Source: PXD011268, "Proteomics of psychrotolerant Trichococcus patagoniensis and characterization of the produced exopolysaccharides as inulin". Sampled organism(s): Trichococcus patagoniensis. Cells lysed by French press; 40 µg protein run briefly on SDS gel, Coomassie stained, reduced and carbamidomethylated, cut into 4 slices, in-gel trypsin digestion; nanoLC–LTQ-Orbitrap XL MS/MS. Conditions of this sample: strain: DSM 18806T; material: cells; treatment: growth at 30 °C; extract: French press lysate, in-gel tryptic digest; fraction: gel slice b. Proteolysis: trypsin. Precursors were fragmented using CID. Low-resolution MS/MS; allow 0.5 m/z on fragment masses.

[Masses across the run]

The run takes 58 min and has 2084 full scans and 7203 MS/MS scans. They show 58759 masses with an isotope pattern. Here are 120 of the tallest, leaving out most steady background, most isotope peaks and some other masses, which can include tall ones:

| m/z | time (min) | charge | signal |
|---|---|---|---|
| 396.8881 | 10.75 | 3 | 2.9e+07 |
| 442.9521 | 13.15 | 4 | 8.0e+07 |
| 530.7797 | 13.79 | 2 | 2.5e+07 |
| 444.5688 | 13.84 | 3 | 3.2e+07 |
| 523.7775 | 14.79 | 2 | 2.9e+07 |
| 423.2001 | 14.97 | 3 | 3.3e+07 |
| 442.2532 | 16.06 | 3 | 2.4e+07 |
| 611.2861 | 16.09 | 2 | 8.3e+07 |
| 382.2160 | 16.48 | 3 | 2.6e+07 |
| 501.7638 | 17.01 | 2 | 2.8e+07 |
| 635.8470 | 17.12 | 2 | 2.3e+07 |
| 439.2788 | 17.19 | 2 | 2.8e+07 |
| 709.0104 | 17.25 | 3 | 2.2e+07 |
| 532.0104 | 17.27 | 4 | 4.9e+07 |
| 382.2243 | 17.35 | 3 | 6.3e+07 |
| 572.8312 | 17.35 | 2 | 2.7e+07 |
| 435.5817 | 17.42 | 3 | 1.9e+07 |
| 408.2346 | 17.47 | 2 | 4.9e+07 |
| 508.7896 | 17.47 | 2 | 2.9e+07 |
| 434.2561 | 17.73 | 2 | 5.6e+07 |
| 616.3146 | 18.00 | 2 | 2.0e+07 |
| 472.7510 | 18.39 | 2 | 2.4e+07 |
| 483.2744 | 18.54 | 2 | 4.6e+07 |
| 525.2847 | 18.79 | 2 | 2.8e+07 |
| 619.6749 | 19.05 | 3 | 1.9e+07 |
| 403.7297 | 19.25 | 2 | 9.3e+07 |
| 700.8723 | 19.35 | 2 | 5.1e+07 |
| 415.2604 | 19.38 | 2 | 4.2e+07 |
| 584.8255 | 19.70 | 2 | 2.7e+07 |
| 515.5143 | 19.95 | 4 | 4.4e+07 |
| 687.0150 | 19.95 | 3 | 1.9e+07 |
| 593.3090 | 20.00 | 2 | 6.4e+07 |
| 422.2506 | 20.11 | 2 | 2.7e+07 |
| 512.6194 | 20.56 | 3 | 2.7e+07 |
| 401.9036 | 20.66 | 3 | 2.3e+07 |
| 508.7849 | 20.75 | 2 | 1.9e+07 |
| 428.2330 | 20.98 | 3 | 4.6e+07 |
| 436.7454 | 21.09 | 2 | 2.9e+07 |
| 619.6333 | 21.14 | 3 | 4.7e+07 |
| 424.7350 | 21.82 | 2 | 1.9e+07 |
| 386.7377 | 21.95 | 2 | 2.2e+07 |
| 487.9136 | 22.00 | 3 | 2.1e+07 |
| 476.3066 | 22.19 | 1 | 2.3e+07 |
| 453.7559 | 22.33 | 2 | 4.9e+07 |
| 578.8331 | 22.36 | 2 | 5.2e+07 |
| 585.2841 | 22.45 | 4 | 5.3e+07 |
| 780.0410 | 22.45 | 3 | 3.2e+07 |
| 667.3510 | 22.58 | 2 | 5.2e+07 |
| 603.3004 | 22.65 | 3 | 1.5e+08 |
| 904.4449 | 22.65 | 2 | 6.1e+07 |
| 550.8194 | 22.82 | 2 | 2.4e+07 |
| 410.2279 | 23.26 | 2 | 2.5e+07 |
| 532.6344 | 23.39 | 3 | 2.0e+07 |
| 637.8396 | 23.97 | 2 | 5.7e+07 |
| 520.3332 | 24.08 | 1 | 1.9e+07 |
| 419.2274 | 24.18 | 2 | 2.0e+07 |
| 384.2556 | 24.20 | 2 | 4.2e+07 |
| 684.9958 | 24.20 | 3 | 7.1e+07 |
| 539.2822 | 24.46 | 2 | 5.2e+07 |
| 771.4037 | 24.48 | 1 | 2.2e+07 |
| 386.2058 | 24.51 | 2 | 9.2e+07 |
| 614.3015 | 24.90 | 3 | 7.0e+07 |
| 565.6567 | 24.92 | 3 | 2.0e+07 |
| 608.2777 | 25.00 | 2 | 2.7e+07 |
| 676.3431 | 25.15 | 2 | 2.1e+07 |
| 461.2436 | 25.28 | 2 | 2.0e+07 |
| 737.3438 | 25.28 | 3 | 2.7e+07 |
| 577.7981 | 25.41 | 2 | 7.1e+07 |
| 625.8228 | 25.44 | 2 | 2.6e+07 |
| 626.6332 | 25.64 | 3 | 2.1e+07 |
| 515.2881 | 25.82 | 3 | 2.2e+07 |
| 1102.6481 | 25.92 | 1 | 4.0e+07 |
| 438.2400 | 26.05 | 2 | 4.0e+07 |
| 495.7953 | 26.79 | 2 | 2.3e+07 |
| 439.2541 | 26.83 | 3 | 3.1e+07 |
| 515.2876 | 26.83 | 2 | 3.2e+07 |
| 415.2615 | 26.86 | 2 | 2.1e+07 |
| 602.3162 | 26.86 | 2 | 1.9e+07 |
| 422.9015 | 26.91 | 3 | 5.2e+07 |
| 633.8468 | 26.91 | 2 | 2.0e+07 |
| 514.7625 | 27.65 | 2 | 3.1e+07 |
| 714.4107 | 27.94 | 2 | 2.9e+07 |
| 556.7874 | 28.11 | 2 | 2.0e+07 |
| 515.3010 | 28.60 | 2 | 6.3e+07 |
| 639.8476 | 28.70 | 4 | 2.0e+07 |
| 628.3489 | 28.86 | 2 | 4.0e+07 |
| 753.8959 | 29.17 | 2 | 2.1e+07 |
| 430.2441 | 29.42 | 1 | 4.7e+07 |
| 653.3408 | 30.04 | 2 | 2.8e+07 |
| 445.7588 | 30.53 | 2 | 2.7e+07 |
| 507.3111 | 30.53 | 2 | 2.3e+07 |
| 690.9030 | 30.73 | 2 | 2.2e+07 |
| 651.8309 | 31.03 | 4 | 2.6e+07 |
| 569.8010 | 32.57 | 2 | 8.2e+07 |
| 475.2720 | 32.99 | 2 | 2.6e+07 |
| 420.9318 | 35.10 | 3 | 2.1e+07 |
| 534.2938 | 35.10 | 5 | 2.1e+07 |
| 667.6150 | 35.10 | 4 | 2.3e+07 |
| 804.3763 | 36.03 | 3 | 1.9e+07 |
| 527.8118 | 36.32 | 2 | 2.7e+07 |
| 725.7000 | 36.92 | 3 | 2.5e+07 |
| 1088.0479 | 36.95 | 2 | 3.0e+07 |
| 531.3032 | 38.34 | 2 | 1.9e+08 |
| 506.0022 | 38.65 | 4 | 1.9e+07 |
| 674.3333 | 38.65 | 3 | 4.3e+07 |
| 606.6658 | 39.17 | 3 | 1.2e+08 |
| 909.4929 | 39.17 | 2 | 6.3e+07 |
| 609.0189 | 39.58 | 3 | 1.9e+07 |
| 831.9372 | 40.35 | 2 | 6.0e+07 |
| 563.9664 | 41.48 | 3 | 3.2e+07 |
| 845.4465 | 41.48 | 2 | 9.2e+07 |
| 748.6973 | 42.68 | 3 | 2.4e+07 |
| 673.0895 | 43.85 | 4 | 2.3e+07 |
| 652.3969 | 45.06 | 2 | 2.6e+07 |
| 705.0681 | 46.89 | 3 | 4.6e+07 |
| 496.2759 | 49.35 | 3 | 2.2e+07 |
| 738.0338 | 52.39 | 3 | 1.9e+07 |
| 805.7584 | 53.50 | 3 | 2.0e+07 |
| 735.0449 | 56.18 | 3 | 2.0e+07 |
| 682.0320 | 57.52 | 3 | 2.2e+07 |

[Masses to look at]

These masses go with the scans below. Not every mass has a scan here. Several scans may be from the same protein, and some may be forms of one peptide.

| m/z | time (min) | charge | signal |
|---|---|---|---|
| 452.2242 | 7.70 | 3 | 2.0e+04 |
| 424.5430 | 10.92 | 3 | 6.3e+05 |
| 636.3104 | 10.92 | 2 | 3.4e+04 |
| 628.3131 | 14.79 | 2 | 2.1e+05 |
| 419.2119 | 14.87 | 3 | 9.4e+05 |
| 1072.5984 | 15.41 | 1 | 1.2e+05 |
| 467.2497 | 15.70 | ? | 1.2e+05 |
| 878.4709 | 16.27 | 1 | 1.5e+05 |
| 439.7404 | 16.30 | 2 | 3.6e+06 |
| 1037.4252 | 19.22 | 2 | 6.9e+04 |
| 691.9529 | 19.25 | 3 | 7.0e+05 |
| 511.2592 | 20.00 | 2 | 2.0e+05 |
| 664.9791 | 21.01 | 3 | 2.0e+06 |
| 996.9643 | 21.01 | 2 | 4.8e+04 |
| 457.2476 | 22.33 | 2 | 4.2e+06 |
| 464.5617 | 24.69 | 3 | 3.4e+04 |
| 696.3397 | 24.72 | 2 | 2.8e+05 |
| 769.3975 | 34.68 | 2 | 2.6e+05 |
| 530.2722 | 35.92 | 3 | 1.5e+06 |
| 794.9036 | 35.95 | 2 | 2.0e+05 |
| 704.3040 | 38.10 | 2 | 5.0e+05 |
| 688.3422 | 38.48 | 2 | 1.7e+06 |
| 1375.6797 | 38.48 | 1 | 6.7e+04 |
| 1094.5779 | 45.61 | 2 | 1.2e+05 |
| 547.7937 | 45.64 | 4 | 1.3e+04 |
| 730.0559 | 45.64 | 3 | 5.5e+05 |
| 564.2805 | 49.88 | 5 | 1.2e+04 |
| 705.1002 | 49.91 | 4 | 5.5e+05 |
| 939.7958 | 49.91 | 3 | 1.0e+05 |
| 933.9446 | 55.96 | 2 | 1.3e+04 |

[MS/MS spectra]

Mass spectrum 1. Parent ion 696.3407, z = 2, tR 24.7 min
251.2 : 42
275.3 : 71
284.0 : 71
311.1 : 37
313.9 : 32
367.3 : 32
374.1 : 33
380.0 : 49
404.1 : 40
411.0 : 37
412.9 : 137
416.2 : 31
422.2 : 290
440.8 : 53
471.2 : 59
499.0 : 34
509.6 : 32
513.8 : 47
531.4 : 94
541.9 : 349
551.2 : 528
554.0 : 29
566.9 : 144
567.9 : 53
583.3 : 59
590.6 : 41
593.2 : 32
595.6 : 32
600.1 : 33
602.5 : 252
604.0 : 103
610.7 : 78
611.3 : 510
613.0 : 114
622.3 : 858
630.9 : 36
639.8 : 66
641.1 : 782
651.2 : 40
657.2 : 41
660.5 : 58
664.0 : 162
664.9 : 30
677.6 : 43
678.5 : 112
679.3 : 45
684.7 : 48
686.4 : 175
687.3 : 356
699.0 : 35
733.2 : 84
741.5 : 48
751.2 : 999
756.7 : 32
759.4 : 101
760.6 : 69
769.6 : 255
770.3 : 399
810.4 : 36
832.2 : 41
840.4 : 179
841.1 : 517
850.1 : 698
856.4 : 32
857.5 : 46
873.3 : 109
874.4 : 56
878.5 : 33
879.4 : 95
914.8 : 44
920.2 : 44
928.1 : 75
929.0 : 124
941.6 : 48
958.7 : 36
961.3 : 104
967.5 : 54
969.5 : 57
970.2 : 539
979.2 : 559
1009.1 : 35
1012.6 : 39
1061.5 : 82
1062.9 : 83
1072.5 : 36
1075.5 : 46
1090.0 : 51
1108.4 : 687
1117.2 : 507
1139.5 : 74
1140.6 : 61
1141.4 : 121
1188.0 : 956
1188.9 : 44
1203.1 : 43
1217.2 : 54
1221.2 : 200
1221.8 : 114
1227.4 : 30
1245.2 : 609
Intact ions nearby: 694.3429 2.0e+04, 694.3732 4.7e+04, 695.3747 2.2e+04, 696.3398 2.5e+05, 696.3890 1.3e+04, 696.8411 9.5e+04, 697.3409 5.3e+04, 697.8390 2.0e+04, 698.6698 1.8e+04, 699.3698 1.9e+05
Assignments:
422.2	y4
551.2	y5
622.3	y6
751.2	y7
850.1	y8
979.2	y9
1108.4	y10
1221.2	y11
611.3	y11++
284.0	b3
412.9	b4
541.9	b5
641.1	b6
770.3	b7
841.1	b8
970.2	b9
1117.2	b10
1245.2	b12
604.0	y6-H2O
733.2	y7-H2O
961.3	y9-H2O
1227.4	b12-H2O
687.3	prec-H2O++
Peptide call: AVIEEVEAEM(+15.99)AGK
Assignment confidence: very strong, 99%

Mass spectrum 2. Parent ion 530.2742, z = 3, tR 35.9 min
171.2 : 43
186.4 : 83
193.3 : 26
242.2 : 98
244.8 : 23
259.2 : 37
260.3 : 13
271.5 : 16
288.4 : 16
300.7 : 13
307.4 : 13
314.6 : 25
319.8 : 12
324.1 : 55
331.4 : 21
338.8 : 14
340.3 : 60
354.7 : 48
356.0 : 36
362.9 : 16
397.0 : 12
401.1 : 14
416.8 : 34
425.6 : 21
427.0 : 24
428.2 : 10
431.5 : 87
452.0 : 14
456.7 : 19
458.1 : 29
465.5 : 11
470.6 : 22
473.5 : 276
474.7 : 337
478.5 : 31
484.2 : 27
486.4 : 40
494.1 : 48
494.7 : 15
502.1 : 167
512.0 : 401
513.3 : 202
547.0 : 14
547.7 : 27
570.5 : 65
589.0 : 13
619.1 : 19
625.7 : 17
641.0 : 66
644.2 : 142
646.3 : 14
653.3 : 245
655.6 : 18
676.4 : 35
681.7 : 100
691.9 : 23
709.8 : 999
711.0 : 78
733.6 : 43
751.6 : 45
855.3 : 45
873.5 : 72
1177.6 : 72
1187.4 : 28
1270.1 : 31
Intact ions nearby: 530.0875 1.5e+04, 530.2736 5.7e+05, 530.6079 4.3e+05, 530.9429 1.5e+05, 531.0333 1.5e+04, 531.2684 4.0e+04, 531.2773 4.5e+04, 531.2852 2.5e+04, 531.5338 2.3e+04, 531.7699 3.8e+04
Assignments:
474.7	y9++
653.3	y12++
709.8	y13++
473.5	y13+++
171.2	b2
644.2	y12-H2O++
Peptide call: AVIEEVEAEMAGKGR
Assignment confidence: very strong, 99%

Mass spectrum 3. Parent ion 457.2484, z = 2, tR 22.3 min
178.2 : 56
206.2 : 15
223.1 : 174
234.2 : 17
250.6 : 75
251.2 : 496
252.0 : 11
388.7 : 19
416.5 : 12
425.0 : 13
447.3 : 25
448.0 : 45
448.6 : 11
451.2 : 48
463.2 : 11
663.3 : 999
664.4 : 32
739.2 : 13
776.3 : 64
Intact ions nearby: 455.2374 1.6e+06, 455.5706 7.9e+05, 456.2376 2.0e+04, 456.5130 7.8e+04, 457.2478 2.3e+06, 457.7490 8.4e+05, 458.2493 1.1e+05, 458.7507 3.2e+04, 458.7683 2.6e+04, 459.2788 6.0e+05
Assignments:
451.2	y3
663.3	y5
776.3	y6
251.2	b2
463.2	b4
223.1	a2
664.4	y5 iso1
Peptide call: HLPDLYR
Assignment confidence: very strong, 99%

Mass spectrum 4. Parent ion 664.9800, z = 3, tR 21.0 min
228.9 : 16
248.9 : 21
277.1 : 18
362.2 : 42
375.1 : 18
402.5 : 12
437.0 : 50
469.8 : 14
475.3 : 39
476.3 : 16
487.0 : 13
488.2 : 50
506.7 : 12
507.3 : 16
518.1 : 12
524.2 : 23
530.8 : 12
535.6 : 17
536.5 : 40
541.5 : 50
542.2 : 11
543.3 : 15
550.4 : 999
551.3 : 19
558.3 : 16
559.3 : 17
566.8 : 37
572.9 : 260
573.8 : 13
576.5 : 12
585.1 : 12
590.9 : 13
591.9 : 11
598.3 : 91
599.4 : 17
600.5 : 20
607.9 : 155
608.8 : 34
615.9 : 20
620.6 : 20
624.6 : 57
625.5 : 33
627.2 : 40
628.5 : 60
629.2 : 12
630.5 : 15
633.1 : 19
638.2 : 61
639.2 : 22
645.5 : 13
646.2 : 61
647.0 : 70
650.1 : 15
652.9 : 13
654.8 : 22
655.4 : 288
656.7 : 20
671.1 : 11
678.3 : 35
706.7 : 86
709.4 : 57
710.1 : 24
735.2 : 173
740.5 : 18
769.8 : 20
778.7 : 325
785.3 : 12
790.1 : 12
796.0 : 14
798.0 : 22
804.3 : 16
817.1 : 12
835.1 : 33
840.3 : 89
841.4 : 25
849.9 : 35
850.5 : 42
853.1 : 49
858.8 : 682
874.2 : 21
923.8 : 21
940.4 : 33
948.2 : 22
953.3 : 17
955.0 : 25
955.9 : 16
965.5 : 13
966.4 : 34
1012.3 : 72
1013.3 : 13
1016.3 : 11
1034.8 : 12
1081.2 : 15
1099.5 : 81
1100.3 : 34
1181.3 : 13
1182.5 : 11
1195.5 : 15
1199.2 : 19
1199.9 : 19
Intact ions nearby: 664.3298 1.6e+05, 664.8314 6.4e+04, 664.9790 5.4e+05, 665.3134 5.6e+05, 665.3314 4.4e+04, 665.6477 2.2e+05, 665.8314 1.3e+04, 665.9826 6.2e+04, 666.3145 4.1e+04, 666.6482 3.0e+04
Assignments:
598.3	y12++
678.3	y13++
706.7	y14++
735.2	y15++
778.7	y16++
858.8	y17++
940.4	y18++
524.2	b4
638.2	b6
966.4	b9
709.4	b13++
639.2	b6 iso1
Peptide call: LYC(+57.02)SGGC(+57.02)PANSLHATGSLK
Assignment confidence: very strong, 99%

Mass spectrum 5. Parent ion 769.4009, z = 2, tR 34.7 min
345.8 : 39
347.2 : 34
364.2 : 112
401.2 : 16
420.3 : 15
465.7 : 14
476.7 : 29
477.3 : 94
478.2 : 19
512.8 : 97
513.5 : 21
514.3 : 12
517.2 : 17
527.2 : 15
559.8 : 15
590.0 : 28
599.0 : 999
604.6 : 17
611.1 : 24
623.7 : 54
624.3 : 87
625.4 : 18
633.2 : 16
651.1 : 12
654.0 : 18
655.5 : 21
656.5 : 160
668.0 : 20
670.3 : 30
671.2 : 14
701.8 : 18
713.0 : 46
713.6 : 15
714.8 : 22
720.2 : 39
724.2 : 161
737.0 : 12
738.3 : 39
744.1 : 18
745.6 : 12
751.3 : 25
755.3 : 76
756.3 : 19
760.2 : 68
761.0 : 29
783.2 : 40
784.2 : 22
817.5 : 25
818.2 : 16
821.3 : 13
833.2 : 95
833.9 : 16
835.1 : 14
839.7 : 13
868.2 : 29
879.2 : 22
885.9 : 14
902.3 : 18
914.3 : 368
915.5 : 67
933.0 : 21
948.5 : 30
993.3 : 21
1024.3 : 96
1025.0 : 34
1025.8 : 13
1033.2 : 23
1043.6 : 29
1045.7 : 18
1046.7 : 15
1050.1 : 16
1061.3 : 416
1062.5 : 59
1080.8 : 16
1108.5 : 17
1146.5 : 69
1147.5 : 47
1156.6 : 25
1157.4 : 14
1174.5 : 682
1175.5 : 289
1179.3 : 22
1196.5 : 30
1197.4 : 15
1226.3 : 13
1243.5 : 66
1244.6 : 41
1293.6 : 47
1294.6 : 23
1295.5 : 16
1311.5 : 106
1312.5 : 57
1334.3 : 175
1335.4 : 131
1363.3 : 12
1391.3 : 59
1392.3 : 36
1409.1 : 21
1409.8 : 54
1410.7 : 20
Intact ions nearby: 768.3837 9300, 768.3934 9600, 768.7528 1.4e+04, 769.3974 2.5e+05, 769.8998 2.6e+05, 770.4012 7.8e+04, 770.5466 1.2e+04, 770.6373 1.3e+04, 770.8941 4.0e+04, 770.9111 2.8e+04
Assignments:
364.2	y3
477.3	y4
624.3	y5
868.2	y7
1024.3	y8
512.8	y8++
1196.5	y10
599.0	y10++
1311.5	y11
656.5	y11++
670.3	b6
783.2	b7
914.3	b8
1061.3	b9
1174.5	b10
1334.3	b11
1391.3	b12
738.3	y6-NH3
1179.3	y10-NH3
1293.6	y11-H2O
1146.5	a10
760.2	prec-H2O++
478.2	y4 iso1
625.4	y5 iso1
671.2	b6 iso1
784.2	b7 iso1
915.5	b8 iso1
1062.5	b9 iso1
1175.5	b10 iso1
1197.4	y10 iso1
1294.6	y11-H2O iso1
1312.5	y11 iso1
1335.4	b11 iso1
1392.3	b12 iso1
Peptide call: IIDGDRIMFIC(+57.02)GK
Assignment confidence: very strong, 99%

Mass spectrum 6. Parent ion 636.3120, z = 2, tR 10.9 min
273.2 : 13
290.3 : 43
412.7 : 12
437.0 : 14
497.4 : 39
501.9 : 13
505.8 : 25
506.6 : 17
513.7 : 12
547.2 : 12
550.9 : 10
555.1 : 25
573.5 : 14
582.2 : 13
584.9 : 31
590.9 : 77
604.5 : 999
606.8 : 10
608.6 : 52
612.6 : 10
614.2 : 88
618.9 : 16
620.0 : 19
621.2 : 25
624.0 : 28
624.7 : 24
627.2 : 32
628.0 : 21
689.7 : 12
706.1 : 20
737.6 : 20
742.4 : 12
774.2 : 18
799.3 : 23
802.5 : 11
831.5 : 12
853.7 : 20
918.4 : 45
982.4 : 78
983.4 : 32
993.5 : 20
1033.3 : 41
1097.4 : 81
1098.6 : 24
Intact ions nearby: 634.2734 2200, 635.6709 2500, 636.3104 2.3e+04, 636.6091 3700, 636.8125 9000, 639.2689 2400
Assignments:
290.3	y2
505.8	y9++
853.7	b8
982.4	b9
1097.4	b10
799.3	y7-NH3
993.5	y9-NH3
983.4	b9 iso1
Peptide call: M(+15.99)NPPLRGAEDR
Assignment confidence: strong, 90%

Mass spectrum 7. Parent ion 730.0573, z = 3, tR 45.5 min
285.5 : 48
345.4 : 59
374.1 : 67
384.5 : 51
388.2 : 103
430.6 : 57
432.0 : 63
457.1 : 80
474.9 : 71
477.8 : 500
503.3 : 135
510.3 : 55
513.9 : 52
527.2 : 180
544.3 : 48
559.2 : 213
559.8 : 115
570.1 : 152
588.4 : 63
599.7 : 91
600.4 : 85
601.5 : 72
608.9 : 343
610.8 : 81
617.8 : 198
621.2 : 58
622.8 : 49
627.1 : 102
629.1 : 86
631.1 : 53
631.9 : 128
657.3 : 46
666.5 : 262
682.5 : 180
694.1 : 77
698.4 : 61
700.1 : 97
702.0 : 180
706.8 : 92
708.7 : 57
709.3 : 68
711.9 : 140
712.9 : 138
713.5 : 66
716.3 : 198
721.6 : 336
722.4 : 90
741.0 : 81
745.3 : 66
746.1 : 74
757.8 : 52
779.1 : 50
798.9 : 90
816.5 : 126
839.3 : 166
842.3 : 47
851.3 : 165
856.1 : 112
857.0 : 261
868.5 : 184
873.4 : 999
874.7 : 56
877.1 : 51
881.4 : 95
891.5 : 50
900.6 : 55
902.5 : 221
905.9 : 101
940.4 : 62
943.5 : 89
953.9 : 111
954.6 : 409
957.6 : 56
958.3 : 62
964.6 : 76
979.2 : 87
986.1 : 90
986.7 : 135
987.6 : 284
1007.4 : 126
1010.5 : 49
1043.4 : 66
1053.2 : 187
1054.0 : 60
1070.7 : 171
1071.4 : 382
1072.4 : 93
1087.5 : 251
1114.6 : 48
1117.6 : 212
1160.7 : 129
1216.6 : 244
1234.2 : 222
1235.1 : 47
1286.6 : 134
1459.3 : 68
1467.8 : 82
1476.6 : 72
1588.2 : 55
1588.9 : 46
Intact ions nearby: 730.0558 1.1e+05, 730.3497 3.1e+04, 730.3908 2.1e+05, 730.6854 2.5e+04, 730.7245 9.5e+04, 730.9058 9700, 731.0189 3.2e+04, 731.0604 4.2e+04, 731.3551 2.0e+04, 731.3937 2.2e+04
Assignments:
388.2	y3
600.4	y5
954.6	y8
477.8	y8++
1117.6	y9
559.2	y9++
716.3	y12++
873.4	y15++
513.9	b5
629.1	b6
958.3	b9
1071.4	b10
617.8	b11++
1459.3	b13
851.3	b15++
1007.4	b18++
706.8	y12-H2O++
527.2	b10-H2O++
608.9	b11-H2O++
721.6	b13-H2O++
842.3	b15-H2O++
666.5	y11++ or b12++
839.3	y7-H2O or b8-H2O
857.0	b8 or y7
1072.4	b10 iso1
Peptide call: LSELADEVTLYPQELVNVR
Assignment confidence: very strong, 99%

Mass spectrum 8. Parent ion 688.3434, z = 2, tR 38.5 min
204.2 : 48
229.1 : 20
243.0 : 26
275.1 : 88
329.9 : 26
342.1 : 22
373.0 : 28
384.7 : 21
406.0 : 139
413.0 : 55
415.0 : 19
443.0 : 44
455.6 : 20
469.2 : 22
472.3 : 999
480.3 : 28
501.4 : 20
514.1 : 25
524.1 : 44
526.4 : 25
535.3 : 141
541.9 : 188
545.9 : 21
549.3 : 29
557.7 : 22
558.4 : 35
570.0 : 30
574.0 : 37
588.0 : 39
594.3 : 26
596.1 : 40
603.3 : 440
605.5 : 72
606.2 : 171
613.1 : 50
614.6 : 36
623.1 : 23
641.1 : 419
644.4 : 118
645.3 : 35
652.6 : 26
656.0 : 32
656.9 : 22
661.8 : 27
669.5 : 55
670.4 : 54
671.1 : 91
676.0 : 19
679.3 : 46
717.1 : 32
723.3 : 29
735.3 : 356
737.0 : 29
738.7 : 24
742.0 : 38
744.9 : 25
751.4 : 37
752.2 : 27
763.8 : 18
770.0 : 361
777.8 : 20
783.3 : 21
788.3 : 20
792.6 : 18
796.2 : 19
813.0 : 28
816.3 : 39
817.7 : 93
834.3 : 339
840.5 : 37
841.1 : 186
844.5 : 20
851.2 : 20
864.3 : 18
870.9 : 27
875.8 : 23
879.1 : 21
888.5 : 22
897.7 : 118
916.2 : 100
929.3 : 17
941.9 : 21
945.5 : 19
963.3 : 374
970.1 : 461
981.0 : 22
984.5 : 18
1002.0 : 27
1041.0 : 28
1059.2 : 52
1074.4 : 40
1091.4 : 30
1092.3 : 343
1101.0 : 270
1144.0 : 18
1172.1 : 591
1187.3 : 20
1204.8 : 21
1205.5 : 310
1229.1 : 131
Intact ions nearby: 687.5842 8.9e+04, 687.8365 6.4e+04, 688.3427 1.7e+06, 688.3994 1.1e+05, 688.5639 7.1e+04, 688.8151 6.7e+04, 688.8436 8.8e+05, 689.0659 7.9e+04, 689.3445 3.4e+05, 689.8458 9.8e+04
Against scan 1, this peptide measures about 15.99 Da lighter. Recurring here: scan 1's b4, b5, b6, b7, b8 and b9. Shifted by that mass: scan 1's b12 to 1229.1, y4 to 406.0, y5 to 535.3, y6 to 606.2, y7 to 735.3.
Assignments:
275.1	y3
406.0	y4
535.3	y5
606.2	y6
735.3	y7
834.3	y8
963.3	y9
1092.3	y10
1205.5	y11
603.3	y11++
413.0	b4
541.9	b5
641.1	b6
770.0	b7
841.1	b8
970.1	b9
1229.1	b12
588.0	y6-H2O
717.1	y7-H2O
816.3	y8-H2O
1074.4	y10-H2O
524.1	b5-H2O
623.1	b6-H2O
514.1	a5
Peptide call: AVIEEVEAEMAGK
Assignment confidence: very strong, 99%

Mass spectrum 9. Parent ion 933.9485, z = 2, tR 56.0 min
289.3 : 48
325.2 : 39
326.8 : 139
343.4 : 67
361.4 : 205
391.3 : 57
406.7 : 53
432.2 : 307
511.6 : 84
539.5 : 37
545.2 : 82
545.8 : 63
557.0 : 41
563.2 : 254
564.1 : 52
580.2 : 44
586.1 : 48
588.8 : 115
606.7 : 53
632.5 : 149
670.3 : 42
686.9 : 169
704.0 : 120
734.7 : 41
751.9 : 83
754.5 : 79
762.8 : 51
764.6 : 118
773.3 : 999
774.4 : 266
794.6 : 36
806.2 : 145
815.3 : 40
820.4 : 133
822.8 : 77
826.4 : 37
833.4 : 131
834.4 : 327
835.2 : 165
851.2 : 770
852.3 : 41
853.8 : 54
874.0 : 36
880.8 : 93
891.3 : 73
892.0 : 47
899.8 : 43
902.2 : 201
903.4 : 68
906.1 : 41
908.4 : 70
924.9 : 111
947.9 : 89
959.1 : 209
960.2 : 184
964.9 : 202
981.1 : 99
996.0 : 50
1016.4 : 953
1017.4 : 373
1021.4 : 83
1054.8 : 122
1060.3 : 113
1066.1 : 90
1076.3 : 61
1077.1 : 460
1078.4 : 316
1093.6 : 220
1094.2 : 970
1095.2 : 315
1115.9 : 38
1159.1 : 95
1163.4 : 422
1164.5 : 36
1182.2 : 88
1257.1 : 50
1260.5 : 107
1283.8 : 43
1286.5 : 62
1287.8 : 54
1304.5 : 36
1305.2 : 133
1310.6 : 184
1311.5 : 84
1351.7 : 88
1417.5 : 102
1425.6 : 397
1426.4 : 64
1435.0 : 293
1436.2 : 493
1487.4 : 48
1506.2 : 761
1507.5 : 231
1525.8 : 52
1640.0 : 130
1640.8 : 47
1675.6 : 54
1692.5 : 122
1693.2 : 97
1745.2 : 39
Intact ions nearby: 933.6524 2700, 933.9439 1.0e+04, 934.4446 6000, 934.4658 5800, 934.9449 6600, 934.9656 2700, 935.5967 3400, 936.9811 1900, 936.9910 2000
Assignments:
432.2	y3
563.2	y4
773.3	y6
902.2	y7
959.1	y8
1016.4	y9
1163.4	y10
1310.6	y11
1425.6	y12
762.8	y13++
820.4	y14++
557.0	b5
704.0	b6
851.2	b7
908.4	b8
1094.2	b10
1304.5	b12
1692.5	b15
545.2	y4-H2O
325.2	b3-H2O
833.4	b7-H2O
834.4	b7-NH3
891.3	b8-NH3
1076.3	b10-H2O
1286.5	b12-H2O
1417.5	b13-H2O
1675.6	b15-NH3
924.9	prec-H2O++
564.1	y4 iso1
774.4	y6 iso1
835.2	b7-NH3 iso1
852.3	b7 iso1
903.4	y7 iso1
1017.4	y9 iso1
1095.2	b10 iso1
1164.5	y10 iso1
1311.5	y11 iso1
1426.4	y12 iso1
Peptide call: NLDVDFFGGEPLMAWR
Assignment confidence: very strong, 99%

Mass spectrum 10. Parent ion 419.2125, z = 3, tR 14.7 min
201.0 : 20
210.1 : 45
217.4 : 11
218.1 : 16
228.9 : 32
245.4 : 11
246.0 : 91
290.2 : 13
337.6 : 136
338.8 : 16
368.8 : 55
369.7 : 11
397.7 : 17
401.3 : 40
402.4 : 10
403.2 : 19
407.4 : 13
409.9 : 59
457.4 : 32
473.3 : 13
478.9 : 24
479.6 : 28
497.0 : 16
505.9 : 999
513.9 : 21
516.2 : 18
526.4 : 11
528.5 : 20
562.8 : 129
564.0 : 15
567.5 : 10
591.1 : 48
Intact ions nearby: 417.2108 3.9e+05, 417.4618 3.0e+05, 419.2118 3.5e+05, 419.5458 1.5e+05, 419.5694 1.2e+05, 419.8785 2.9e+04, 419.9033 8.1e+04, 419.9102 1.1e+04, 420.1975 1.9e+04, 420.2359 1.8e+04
Assignments:
210.1	y3++
457.4	y8++
505.9	y9++
337.6	y9+++
562.8	y10++
246.0	b2
Peptide call: MNPPLRGAEDR
Assignment confidence: very strong, 99%

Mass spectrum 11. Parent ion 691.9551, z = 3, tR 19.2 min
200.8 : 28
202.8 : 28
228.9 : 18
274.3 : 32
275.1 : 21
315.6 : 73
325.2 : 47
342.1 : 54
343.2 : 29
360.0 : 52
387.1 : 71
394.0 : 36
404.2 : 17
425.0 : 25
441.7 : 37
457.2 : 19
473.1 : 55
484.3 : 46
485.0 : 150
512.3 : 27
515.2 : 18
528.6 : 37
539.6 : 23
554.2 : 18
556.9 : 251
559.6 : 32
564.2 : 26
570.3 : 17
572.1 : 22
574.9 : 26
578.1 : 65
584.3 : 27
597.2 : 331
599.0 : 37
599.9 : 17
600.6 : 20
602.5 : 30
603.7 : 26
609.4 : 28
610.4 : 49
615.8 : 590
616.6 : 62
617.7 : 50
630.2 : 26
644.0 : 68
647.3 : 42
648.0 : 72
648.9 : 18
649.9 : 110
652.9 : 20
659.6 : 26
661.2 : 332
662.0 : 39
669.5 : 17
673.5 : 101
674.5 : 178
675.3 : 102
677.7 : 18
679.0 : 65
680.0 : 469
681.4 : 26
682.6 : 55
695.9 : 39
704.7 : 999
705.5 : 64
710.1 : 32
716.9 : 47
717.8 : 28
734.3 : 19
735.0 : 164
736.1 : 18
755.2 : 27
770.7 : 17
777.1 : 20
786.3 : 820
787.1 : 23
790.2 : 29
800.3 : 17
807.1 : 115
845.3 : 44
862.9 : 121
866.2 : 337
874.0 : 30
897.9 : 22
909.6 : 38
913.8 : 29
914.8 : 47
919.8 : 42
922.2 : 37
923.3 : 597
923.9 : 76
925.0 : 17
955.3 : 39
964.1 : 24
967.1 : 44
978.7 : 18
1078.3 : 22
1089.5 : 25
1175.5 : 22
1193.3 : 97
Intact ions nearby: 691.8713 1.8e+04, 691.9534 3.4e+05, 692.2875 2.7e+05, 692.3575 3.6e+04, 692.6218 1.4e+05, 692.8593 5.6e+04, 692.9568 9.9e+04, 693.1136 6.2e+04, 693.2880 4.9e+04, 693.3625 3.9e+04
Assignments:
679.0	y5
807.1	y6
967.1	y7
1193.3	y9
597.2	y9++
661.2	y10++
704.7	y11++
786.3	y12++
866.2	y13++
923.3	y14++
615.8	y14+++
485.0	b4-H2O
648.0	b5-H2O
735.0	b6-H2O
648.9	b5-H2O iso1
736.1	b6-H2O iso1
Peptide call: EVNC(+57.02)YSKPEC(+57.02)QDC(+57.02)WAK
Assignment confidence: very strong, 99%

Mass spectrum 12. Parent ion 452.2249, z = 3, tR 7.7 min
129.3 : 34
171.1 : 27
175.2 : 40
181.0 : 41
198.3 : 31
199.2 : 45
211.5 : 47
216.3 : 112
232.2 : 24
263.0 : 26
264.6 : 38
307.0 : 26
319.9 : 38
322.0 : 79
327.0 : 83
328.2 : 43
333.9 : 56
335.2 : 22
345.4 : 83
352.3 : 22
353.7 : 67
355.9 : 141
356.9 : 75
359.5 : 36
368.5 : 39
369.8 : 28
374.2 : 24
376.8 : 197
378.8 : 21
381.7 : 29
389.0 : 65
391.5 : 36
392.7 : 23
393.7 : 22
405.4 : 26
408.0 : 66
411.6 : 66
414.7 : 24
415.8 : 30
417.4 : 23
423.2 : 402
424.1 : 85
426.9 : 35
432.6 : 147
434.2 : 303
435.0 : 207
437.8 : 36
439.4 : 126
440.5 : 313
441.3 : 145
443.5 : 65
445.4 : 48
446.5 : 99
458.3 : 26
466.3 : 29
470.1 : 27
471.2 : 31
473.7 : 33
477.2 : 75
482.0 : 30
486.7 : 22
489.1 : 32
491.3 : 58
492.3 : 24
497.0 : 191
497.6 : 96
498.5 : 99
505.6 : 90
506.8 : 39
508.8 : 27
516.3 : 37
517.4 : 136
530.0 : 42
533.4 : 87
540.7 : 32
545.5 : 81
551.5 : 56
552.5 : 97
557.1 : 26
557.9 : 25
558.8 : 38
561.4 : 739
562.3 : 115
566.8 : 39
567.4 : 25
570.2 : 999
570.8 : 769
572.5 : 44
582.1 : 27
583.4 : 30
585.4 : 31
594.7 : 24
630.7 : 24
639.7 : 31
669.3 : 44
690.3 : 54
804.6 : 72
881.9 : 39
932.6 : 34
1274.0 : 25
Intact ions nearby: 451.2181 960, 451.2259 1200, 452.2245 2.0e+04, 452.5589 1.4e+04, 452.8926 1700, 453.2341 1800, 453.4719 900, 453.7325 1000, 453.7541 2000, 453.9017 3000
Assignments:
175.2	y1
423.2	y3
551.5	y4
376.8	y6++
570.2	y9++
216.3	b2
345.4	b3
804.6	b7
932.6	b8
517.4	b9++
405.4	y3-H2O
533.4	y4-H2O
432.6	y7-H2O++
497.0	y8-H2O++
561.4	y9-H2O++
198.3	b2-H2O
446.5	prec-H2O+++
424.1	y3 iso1
Peptide call: SKEEESNKTFR
Assignment confidence: very strong, 99%

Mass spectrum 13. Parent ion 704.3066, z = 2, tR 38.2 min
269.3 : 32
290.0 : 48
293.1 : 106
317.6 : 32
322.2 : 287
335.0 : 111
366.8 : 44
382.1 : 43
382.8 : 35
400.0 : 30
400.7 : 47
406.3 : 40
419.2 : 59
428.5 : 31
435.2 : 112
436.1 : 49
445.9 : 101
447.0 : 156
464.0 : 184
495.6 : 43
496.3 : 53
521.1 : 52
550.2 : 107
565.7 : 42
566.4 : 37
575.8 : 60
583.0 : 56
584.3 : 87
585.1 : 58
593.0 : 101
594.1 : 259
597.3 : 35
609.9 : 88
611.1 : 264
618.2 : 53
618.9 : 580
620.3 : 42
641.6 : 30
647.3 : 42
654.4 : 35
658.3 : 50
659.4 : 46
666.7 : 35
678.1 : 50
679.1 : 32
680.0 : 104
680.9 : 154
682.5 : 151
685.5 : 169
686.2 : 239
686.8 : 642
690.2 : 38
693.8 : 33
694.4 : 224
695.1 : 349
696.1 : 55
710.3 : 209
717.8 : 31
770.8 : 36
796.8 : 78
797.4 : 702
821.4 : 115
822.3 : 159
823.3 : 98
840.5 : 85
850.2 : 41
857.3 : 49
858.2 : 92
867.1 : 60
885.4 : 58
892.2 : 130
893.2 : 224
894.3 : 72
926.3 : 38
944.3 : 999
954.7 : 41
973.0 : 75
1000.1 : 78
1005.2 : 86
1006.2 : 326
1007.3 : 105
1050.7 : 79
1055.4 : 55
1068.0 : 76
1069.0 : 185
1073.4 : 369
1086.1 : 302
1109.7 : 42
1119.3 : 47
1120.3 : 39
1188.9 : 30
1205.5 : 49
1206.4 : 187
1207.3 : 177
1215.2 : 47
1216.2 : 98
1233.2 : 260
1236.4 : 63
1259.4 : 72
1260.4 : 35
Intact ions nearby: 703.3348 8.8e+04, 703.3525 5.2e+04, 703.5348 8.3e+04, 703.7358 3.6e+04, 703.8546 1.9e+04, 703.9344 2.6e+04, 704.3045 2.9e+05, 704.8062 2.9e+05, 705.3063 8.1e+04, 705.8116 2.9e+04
Assignments:
322.2	y2
435.2	y3
550.2	y4
710.3	y5
797.4	y6
944.3	y7
1073.4	y8
1236.4	y9
618.9	y9++
335.0	b3
464.0	b4
611.1	b5
858.2	b7
1086.1	b9
926.3	y7-H2O
1055.4	y8-H2O
445.9	b4-H2O
447.0	b4-NH3
593.0	b5-H2O
594.1	b5-NH3
695.1	prec-H2O++
Peptide call: GNYEFSC(+57.02)DLFR
Assignment confidence: very strong, 99%

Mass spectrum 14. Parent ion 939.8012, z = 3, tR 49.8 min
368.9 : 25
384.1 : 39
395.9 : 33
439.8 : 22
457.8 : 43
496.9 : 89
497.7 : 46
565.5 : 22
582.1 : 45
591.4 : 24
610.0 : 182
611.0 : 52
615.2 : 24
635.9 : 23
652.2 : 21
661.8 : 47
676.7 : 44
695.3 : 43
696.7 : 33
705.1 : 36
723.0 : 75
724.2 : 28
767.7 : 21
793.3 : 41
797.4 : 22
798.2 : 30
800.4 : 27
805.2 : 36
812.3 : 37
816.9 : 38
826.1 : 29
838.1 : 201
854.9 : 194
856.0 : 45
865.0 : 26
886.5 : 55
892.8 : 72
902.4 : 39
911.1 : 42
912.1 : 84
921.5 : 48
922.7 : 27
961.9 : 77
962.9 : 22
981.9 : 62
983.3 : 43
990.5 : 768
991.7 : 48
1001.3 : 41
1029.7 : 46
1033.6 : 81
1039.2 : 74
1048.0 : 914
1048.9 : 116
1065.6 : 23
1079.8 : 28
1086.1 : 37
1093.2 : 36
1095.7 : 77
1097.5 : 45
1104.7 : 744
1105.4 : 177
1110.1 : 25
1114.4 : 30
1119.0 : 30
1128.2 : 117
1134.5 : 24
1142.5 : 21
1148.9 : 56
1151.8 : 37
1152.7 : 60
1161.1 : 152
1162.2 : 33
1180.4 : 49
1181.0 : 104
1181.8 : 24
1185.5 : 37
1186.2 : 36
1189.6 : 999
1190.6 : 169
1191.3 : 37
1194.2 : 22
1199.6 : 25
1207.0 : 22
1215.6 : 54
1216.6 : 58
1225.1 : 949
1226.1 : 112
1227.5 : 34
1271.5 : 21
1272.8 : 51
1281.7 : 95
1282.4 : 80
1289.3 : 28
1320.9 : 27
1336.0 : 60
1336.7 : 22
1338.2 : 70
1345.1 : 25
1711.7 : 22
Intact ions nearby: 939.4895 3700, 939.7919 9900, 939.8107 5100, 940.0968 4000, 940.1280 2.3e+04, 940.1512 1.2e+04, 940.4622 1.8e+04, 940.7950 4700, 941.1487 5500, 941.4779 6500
Assignments:
911.1	y16++
990.5	y18++
1048.0	y19++
1161.1	y21++
1189.6	y22++
1225.1	y23++
1281.7	y24++
368.9	b4
439.8	b5
496.9	b6
610.0	b7
723.0	b8
838.1	b9
705.1	b8-H2O
854.9	y15++ or y24+++
1104.7	y20++ or b22-H2O++
611.0	b7 iso1
724.2	b8 iso1
Peptide call: AALIAGLLDGTIDC(+57.02)IATDHAPHGEEEK
Assignment confidence: very strong, 99%

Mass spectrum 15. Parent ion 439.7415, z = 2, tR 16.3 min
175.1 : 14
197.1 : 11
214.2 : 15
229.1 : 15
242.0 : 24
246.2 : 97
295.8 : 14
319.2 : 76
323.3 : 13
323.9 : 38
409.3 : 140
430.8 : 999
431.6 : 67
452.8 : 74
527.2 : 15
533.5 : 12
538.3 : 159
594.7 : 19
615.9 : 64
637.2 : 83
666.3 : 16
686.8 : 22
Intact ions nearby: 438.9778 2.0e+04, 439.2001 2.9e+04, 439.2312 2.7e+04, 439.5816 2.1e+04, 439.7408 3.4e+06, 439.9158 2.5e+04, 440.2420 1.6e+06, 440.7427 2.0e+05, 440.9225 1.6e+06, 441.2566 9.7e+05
Assignments:
175.1	y1
246.2	y2
409.3	y3
538.3	y4
637.2	y5
319.2	y5++
430.8	prec-H2O++
Peptide call: QIVEYAR
Assignment confidence: very strong, 99%

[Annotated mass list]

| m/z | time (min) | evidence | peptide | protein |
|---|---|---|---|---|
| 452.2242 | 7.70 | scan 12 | SKEEESNKTFR | Radical SAM core domain-containing protein (A0A2T5I8U1) |
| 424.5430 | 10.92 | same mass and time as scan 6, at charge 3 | M(+15.99)NPPLRGAEDR | pyrC |
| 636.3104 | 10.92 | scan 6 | M(+15.99)NPPLRGAEDR | pyrC |
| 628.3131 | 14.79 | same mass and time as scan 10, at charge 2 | MNPPLRGAEDR | pyrC |
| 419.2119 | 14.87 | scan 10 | MNPPLRGAEDR | pyrC |
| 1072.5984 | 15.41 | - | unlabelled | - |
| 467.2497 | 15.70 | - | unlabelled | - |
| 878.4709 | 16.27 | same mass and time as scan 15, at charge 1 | QIVEYAR | Radical SAM core domain-containing protein (A0A2T5I8U1) |
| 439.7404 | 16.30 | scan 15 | QIVEYAR | Radical SAM core domain-containing protein (A0A2T5I8U1) |
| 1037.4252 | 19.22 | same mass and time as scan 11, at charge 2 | EVNC(+57.02)YSKPEC(+57.02)QDC(+57.02)WAK | Radical SAM core domain-containing protein (A0A2T5I8U1) |
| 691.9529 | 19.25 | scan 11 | EVNC(+57.02)YSKPEC(+57.02)QDC(+57.02)WAK | Radical SAM core domain-containing protein (A0A2T5I8U1) |
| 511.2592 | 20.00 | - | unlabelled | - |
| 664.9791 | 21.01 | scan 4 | LYC(+57.02)SGGC(+57.02)PANSLHATGSLK | Radical SAM core domain-containing protein (A0A2T5I8U1) |
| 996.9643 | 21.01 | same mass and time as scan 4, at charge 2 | LYC(+57.02)SGGC(+57.02)PANSLHATGSLK | Radical SAM core domain-containing protein (A0A2T5I8U1) |
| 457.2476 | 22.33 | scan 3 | HLPDLYR | Radical SAM core domain-containing protein (A0A2T5I8U1) |
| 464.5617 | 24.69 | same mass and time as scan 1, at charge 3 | AVIEEVEAEM(+15.99)AGK | glmM |
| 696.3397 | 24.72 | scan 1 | AVIEEVEAEM(+15.99)AGK | glmM |
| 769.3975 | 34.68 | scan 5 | IIDGDRIMFIC(+57.02)GK | glmM |
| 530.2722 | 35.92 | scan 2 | AVIEEVEAEMAGKGR | glmM |
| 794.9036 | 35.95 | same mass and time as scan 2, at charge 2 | AVIEEVEAEMAGKGR | glmM |
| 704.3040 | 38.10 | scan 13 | GNYEFSC(+57.02)DLFR | Radical SAM core domain-containing protein (A0A2T5I8U1) |
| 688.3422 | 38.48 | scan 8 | AVIEEVEAEMAGK | glmM |
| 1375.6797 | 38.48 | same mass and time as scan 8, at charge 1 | AVIEEVEAEMAGK | glmM |
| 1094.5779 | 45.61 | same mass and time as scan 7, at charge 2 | LSELADEVTLYPQELVNVR | glmM |
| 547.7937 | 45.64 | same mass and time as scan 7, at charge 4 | LSELADEVTLYPQELVNVR | glmM |
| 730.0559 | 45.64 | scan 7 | LSELADEVTLYPQELVNVR | glmM |
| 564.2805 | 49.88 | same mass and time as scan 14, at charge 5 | AALIAGLLDGTIDC(+57.02)IATDHAPHGEEEK | pyrC |
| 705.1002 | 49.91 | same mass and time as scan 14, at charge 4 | AALIAGLLDGTIDC(+57.02)IATDHAPHGEEEK | pyrC |
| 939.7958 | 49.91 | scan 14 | AALIAGLLDGTIDC(+57.02)IATDHAPHGEEEK | pyrC |
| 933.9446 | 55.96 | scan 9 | NLDVDFFGGEPLMAWR | Radical SAM core domain-containing protein (A0A2T5I8U1) |

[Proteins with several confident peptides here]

- Scans 1, 2, 5, 7 and 8: 4 peptides of Phosphoglucosamine mutase (glmM, A0A2T5INY0). These scans cover residues 258-270, 362-380 and 395-409 of its 450 residues.
- Scans 3, 4, 9, 11, 12, 13 and 15: 7 peptides of Radical SAM core domain-containing protein (C8U37_1309, A0A2T5I8U1). These scans cover residues 160-175, 179-196, 311-317 and 405-450 of its 476 residues.
- Scans 6, 10 and 14: 2 peptides of Dihydroorotase (pyrC, A0A2T5IL28). These scans cover residues 278-315 of its 425 residues.